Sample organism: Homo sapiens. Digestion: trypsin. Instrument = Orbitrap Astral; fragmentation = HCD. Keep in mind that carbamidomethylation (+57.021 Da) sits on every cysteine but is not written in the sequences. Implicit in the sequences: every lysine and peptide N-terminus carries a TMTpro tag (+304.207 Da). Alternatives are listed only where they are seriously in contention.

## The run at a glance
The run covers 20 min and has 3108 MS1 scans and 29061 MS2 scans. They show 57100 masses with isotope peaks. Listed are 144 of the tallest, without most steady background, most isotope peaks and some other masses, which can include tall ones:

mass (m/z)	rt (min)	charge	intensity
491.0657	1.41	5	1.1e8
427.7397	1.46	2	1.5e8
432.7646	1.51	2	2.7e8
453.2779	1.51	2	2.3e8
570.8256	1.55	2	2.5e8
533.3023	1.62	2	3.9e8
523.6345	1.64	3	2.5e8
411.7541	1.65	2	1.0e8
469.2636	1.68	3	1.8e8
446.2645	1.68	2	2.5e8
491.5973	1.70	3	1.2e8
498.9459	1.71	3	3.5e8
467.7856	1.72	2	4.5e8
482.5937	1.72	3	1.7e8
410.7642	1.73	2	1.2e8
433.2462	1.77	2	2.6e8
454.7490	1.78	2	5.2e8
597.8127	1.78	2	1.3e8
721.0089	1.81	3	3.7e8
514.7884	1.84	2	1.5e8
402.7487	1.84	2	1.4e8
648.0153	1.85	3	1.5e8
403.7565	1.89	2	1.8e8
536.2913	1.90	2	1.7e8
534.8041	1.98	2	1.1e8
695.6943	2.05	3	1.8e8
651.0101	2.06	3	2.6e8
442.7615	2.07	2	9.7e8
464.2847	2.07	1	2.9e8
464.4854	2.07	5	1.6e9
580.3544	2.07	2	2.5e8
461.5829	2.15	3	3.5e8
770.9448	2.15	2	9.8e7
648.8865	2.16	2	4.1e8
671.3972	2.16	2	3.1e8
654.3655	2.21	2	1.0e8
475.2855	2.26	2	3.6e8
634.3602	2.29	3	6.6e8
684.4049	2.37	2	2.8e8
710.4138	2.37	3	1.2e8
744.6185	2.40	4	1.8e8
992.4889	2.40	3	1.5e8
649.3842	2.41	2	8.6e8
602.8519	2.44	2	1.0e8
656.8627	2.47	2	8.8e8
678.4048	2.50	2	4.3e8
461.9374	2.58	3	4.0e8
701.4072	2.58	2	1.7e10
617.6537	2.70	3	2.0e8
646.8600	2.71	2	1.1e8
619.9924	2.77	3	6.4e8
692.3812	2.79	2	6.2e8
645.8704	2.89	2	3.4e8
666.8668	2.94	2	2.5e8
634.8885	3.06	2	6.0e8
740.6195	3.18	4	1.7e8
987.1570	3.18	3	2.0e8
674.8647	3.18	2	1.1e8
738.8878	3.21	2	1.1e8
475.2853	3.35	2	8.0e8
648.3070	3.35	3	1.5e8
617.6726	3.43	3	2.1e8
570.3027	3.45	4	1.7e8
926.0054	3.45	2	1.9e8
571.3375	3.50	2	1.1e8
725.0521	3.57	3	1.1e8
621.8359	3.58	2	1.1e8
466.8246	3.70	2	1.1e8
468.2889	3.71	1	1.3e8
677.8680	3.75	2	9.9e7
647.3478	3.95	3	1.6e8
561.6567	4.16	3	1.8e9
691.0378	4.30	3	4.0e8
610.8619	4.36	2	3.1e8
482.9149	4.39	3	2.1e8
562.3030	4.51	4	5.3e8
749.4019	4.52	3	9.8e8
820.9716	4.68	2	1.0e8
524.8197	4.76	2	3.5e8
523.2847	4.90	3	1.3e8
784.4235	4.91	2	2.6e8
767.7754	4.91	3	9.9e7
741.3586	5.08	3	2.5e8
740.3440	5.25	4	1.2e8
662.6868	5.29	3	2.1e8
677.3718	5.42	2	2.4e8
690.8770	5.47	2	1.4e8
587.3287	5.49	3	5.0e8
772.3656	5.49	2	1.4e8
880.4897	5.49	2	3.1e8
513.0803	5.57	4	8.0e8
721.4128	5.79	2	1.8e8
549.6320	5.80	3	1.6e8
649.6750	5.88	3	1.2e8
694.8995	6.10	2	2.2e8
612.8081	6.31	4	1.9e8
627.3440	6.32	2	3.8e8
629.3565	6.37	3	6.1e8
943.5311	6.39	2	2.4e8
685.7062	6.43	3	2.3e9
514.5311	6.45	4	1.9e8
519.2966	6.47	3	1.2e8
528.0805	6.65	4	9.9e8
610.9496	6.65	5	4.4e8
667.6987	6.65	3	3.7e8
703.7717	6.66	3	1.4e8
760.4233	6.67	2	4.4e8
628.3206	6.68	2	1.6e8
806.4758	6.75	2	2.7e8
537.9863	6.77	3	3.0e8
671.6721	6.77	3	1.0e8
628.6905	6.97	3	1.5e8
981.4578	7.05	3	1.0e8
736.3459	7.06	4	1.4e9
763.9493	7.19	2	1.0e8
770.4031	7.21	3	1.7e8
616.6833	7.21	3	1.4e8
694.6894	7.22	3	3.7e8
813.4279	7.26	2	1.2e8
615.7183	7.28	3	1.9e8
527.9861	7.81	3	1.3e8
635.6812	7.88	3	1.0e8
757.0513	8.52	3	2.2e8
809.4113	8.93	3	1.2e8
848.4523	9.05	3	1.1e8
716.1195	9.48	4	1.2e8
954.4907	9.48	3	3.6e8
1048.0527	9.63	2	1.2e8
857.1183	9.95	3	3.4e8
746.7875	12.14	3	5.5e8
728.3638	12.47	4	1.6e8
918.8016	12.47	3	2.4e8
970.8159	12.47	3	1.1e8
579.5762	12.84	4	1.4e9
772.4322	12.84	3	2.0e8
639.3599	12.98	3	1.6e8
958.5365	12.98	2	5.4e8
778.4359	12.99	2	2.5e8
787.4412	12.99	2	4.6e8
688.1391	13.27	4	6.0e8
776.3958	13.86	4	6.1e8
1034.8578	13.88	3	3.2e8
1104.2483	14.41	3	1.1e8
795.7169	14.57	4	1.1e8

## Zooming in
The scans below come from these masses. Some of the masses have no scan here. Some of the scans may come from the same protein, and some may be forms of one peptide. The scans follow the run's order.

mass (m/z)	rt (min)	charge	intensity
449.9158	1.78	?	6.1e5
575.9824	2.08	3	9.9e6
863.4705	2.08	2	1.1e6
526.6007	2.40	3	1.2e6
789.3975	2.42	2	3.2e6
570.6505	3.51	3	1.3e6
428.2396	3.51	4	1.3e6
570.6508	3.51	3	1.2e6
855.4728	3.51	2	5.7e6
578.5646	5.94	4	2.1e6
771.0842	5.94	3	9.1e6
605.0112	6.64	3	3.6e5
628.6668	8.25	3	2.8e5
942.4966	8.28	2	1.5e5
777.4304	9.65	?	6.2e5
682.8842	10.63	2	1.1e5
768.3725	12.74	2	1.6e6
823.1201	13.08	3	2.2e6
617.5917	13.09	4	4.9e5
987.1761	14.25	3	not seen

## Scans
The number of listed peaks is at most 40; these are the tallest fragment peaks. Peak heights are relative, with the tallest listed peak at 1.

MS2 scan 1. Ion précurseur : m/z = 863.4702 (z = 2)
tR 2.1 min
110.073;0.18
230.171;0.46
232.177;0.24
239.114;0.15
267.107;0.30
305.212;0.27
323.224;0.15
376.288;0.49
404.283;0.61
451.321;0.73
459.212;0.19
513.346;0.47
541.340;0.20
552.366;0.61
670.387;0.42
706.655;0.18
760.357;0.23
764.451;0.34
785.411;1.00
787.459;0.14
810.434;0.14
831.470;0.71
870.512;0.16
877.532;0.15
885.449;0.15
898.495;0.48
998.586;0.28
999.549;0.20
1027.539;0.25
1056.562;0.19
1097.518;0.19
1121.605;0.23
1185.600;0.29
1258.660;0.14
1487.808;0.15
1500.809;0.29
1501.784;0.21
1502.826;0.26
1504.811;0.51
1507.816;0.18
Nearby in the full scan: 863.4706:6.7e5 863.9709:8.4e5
Sequence: VHEDIEM[+15.9949]TK, probability 0.99
Explained peaks: 110.073 [immonium H], 239.114 [int HE-CO], 267.107 [int HE], 305.212 [whole tag], 376.288 [a(1)], 404.283 [b(1)], 451.321 [y(1)], 513.346 [a(2)], 541.340 [b(2)], 552.366 [y(2)], 670.387 [b(3)], 764.451 [y(4)-CH4SO], 785.411 [b(4)], 810.434 [y(4)-H2O], 831.470 [prec-CH4SO(2+)], 877.532 [y(5)-CH4SO], 898.495 [b(5)], 999.549 [a(6)], 1027.539 [b(6)], 1056.562 [y(6)], 1121.605 [y(7)-CH4SO], 1185.600 [y(7)], 1258.660 [y(8)-CH4SO]

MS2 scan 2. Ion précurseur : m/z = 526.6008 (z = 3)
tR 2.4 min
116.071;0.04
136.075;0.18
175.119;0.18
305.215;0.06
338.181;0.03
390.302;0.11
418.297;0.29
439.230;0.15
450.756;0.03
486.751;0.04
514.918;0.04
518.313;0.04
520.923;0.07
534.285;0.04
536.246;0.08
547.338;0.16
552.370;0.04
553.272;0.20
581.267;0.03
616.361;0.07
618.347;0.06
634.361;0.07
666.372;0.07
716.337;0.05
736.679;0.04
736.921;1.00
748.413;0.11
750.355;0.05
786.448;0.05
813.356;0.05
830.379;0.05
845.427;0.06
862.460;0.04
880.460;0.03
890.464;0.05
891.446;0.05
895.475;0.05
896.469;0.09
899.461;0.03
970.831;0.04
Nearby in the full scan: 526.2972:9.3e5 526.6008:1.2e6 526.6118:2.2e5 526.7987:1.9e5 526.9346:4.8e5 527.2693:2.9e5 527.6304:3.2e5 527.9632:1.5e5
Sequence: LESNNYNTYR, probability 0.99
Explained peaks: 136.075 [immonium Y], 175.119 [y(1)], 305.215 [whole tag], 338.181 [y(2)], 390.302 [a(1)], 418.297 [b(1)], 439.230 [y(3)], 520.923 [prec-NH3(3+)], 536.246 [y(4)-NH3], 547.338 [b(2)], 553.272 [y(4)], 616.361 [b(3)-H2O], 716.337 [y(5)], 748.413 [b(4)], 813.356 [y(6)-NH3], 830.379 [y(6)], 845.427 [b(5)-NH3], 862.460 [b(5)]

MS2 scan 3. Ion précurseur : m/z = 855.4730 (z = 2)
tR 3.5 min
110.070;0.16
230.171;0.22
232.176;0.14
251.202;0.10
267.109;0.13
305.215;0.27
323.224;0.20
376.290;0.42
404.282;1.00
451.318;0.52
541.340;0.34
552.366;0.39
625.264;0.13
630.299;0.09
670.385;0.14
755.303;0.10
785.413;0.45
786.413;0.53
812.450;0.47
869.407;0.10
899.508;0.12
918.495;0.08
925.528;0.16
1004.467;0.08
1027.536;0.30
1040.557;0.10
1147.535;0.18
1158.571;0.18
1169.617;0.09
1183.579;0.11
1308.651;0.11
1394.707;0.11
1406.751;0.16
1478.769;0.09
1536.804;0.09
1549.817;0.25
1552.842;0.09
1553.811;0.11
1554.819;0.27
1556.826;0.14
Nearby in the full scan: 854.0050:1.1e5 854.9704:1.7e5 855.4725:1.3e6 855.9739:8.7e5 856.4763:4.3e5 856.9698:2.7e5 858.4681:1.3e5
Relative to scan 1, the neutral mass is about 15.99 Da lighter. Recurring here: scan 1's b(1), b(2), b(3), b(4), b(6), y(1) and y(2). Shifted by that mass: scan 1's y(6) to 1040.557.
Sequence: VHEDIEMTK, probability 0.99
Explained peaks: 110.070 [immonium H], 267.109 [int HE], 305.215 [whole tag], 376.290 [a(1)], 404.282 [b(1)], 451.318 [y(1)], 541.340 [b(2)], 552.366 [y(2)], 670.385 [b(3)], 785.413 [b(4)], 812.450 [y(4)], 925.528 [y(5)], 1027.536 [b(6)], 1040.557 [y(6)], 1158.571 [b(7)]

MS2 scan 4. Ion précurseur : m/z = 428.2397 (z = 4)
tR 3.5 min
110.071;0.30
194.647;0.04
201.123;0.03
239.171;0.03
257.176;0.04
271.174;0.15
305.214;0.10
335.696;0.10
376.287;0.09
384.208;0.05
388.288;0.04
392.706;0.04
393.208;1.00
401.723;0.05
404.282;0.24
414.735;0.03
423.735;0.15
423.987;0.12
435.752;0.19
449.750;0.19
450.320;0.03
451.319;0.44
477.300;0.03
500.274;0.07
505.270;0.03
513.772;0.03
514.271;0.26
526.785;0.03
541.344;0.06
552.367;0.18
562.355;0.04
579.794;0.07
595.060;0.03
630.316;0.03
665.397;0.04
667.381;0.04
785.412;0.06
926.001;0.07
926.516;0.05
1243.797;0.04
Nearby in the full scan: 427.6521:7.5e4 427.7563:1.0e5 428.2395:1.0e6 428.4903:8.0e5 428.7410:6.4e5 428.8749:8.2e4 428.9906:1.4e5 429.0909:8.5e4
Same neutral mass as scan 3, at another charge and at about the same time. Recurring here: that scan's b(1), b(2), b(4), y(1) and y(2).
Sequence: VHEDIEMTK, probability 0.99
Explained peaks: 110.071 [immonium H], 271.174 [b(2)(2+)], 305.214 [whole tag], 335.696 [b(3)(2+)], 376.287 [a(1)], 384.208 [b(4)-H2O(2+)], 393.208 [b(4)(2+)], 404.282 [b(1)], 423.735 [prec-H2O(4+)], 423.987 [prec-NH3(4+)], 449.750 [b(5)(2+)], 451.319 [y(1)], 505.270 [b(6)-H2O(2+)], 514.271 [b(6)(2+)], 541.344 [b(2)], 552.367 [y(2)], 579.794 [b(7)(2+)], 630.316 [b(8)(2+)], 665.397 [y(3)-H2O], 785.412 [b(4)]

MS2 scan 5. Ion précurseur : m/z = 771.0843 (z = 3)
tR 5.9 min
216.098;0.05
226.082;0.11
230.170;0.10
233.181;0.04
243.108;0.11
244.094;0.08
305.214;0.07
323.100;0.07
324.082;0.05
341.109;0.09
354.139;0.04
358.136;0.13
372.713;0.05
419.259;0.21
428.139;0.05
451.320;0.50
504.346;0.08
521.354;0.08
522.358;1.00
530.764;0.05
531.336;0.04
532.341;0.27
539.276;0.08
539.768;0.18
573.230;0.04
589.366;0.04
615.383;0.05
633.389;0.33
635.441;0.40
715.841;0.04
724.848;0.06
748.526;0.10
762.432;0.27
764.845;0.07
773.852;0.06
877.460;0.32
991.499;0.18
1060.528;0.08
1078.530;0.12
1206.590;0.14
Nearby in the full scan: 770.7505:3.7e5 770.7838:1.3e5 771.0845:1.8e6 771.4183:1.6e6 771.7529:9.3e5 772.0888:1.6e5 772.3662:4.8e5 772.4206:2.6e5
Sequence: NLTEDNSQNQDLIAK, probability 0.99
Explained peaks: 216.098 [int SQ], 243.108 [int QN], 244.094 [int QD], 305.214 [whole tag], 358.136 [int NQD], 419.259 [b(1)], 451.320 [y(1)], 504.346 [a(2)], 522.358 [y(2)], 532.341 [b(2)], 615.383 [b(3)-H2O], 633.389 [b(3)], 635.441 [y(3)], 748.526 [y(4)], 762.432 [b(4)], 877.460 [b(5)], 991.499 [b(6)], 1060.528 [b(7)-H2O], 1078.530 [b(7)], 1206.590 [b(8)]

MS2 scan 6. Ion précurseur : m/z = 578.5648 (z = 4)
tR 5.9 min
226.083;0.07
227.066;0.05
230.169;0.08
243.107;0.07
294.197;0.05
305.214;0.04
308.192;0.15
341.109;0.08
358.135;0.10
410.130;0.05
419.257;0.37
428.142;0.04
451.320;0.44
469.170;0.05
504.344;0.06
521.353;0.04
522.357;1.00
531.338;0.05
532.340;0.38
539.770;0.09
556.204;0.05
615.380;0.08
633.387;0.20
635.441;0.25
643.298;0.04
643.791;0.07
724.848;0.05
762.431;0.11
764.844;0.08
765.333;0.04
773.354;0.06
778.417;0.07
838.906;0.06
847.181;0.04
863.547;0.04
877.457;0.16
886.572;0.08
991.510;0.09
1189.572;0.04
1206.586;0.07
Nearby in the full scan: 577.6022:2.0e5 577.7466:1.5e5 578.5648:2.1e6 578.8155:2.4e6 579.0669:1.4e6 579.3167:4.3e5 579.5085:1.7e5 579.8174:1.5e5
Same neutral mass as scan 5, in a different charge state and at about the same time. Shared peaks include scan 5's b(2), b(3), b(4), b(5), b(8), y(1), y(2) and y(3).
Sequence: NLTEDNSQNQDLIAK, probability 0.99
Explained peaks: 243.107 [int QN], 305.214 [whole tag], 358.135 [int NQD], 419.257 [b(1)], 451.320 [y(1)], 504.344 [a(2)], 522.357 [y(2)], 532.340 [b(2)], 615.380 [b(3)-H2O], 633.387 [b(3)], 635.441 [y(3)], 762.431 [b(4)], 863.547 [y(5)], 877.457 [b(5)], 1189.572 [b(8)-NH3], 1206.586 [b(8)]

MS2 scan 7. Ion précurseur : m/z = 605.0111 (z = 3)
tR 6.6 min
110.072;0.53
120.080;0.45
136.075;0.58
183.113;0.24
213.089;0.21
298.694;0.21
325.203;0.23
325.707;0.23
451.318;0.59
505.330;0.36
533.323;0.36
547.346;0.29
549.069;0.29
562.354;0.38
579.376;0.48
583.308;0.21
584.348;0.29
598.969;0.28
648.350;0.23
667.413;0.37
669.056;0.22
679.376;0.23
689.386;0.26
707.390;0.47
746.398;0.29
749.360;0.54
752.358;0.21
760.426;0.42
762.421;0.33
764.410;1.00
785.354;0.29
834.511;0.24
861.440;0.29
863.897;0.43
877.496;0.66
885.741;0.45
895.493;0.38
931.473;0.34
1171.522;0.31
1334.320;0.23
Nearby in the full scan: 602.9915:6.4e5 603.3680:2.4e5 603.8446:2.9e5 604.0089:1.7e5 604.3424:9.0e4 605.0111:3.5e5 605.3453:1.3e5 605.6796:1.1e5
Sequence: SLSDGLEEVQK, probability 0.99
Explained peaks: 451.318 [y(1)], 505.330 [b(2)], 562.354 [y(2)-NH3], 579.376 [y(2)], 689.386 [b(4)-H2O], 707.390 [b(4)], 746.398 [b(5)-H2O], 764.410 [b(5)], 877.496 [b(6)]

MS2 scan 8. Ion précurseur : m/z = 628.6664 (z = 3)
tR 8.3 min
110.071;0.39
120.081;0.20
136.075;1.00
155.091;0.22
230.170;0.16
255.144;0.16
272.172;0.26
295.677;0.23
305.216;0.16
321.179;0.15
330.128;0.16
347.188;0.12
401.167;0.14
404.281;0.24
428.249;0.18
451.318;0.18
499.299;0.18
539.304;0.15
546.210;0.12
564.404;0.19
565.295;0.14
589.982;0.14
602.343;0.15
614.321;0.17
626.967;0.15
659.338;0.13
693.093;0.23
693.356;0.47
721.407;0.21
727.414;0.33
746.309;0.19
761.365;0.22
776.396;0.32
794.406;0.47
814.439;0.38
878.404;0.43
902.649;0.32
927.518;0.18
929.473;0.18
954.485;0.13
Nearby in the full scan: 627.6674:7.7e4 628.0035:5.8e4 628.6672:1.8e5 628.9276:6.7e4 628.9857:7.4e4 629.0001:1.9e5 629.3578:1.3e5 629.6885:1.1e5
Sequence: VECTYISIDQVPR, probability 0.99
Explained peaks: 136.075 [immonium Y], 255.144 [y(2)-NH3], 272.172 [y(2)], 305.216 [whole tag], 404.281 [b(1)], 499.299 [y(4)], 614.321 [y(5)], 693.356 [b(3)], 727.414 [y(6)], 776.396 [b(4)-H2O], 794.406 [b(4)], 814.439 [y(7)], 927.518 [y(8)]

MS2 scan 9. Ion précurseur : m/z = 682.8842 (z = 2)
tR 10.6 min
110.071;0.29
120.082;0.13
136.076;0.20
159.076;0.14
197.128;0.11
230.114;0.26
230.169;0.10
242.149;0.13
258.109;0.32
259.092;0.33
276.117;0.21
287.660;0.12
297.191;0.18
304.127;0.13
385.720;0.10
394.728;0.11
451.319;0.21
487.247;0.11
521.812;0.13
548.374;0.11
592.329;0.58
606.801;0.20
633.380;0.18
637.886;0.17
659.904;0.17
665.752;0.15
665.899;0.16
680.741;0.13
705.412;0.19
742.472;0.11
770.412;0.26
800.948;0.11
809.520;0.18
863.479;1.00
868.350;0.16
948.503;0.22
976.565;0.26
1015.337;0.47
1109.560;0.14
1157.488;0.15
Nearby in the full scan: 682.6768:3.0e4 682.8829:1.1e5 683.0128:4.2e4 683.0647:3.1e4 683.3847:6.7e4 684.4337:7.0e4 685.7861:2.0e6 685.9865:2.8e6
Sequence: GETITGLLQE, probability 0.99
Explained peaks: 258.109 [y(2)-H2O], 259.092 [y(2)-NH3], 276.117 [y(2)], 592.329 [b(3)], 705.412 [b(4)], 863.479 [b(6)], 976.565 [b(7)]

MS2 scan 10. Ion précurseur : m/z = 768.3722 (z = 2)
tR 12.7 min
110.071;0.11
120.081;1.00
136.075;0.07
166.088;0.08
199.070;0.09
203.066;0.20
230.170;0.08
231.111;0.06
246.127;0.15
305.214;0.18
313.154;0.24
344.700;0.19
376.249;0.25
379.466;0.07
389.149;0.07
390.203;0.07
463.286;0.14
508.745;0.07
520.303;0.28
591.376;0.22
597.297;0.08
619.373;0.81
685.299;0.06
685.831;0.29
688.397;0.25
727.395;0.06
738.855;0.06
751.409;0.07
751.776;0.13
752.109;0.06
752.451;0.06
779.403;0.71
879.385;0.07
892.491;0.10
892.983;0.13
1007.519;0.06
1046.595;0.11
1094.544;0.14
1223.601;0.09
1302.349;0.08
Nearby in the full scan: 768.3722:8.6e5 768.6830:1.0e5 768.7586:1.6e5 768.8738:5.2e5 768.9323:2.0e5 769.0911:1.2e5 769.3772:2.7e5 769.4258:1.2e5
Sequence: ASGVCIDSEFF, probability 0.99
Explained peaks: 120.081 [immonium F], 166.088 [y(1)], 203.066 [int DS], 305.214 [whole tag], 313.154 [y(2)], 376.249 [b(1)], 389.149 [int CID], 463.286 [b(2)], 520.303 [b(3)], 591.376 [a(4)], 619.373 [b(4)], 751.409 [a(5)], 779.403 [b(5)], 892.491 [b(6)], 1007.519 [b(7)], 1094.544 [b(8)], 1223.601 [b(9)]

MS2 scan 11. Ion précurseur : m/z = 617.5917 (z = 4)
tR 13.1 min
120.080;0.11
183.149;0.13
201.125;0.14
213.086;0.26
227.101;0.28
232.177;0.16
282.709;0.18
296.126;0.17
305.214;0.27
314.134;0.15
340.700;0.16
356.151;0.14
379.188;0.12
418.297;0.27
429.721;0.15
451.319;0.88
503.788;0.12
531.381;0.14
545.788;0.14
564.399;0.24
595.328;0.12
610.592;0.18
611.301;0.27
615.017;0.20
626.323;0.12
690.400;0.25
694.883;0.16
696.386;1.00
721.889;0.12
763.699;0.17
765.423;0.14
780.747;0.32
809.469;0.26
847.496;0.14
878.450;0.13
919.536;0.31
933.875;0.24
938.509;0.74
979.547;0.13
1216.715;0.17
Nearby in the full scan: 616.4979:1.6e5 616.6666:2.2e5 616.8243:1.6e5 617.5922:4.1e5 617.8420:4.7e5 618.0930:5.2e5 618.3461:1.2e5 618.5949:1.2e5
Sequence: YIDLEPDTPLSPEELK, probability 0.98
Explained peaks: 213.086 [int PD], 227.101 [int EP], 282.709 [y(2)(2+)], 305.214 [whole tag], 314.134 [int PDT], 451.319 [y(1)], 503.788 [y(6)(2+)], 564.399 [y(2)], 611.301 [int PDTPLS], 696.386 [b(3)], 765.423 [y(11)(2+)], 809.469 [b(4)], 919.536 [y(5)], 938.509 [b(5)], 1216.715 [y(8)]

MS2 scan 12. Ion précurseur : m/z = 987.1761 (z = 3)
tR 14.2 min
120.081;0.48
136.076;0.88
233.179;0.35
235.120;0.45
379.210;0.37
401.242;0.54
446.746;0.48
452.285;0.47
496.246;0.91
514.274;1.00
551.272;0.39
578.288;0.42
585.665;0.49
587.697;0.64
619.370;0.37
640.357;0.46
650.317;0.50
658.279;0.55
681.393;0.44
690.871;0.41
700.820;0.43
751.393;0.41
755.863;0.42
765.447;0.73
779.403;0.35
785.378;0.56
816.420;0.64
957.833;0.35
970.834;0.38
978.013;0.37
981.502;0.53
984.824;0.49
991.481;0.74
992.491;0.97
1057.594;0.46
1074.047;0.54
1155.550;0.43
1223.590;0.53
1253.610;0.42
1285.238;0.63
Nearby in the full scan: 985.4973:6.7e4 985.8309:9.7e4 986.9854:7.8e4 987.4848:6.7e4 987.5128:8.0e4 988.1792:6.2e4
Compared with scan 10, the neutral mass is about 1423.78 Da heavier. Recurring here: scan 10's b(4), b(5) and b(9).
Sequence: ASGVCIDSEFFLTTASGVSVLPQNR, probability 0.60
Explained peaks: 120.081 [immonium F], 514.274 [y(4)], 619.370 [b(4)], 779.403 [b(5)], 981.502 [prec-NH3(3+)], 1223.590 [b(9)]

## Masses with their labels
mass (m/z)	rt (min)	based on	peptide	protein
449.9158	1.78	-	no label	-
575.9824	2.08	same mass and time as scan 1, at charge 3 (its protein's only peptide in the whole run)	VHEDIEM[+15.9949]TK	SLC1A2 (rests on one peptide)
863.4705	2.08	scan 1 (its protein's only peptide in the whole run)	VHEDIEM[+15.9949]TK	SLC1A2 (rests on one peptide)
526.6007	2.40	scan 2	LESNNYNTYR	FGF2
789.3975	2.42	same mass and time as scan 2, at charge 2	LESNNYNTYR	FGF2
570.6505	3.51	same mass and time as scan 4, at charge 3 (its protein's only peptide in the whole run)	VHEDIEMTK	SLC1A2 (rests on one peptide)
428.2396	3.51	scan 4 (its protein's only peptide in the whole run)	VHEDIEMTK	SLC1A2 (rests on one peptide)
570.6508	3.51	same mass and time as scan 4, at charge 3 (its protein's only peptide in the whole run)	VHEDIEMTK	SLC1A2 (rests on one peptide)
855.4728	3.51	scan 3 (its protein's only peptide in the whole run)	VHEDIEMTK	SLC1A2 (rests on one peptide)
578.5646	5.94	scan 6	NLTEDNSQNQDLIAK	ATXN10
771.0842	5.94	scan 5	NLTEDNSQNQDLIAK	ATXN10
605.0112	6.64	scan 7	SLSDGLEEVQK	MTX2
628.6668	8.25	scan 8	VECTYISIDQVPR	SCRN1
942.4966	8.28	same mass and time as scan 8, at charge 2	VECTYISIDQVPR	SCRN1
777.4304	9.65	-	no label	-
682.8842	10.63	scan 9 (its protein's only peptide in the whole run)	GETITGLLQE	NDRG1 (rests on one peptide)
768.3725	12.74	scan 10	ASGVCIDSEFF	SCRN1
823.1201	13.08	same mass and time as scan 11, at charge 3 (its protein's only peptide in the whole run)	YIDLEPDTPLSPEELK	PLEKHA6 (rests on one peptide)
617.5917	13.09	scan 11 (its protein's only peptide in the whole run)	YIDLEPDTPLSPEELK	PLEKHA6 (rests on one peptide)
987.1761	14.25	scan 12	ASGVCIDSEFFLTTASGVSVLPQNR (uncertain)	SCRN1, if the peptide is right

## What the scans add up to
- Scans 8 and 10: 2 peptides of Secernin-1 (SCRN1, Q12765). These scans cover residues 52-64 and 262-272 of its 414 residues. Scan 12 may belong here too.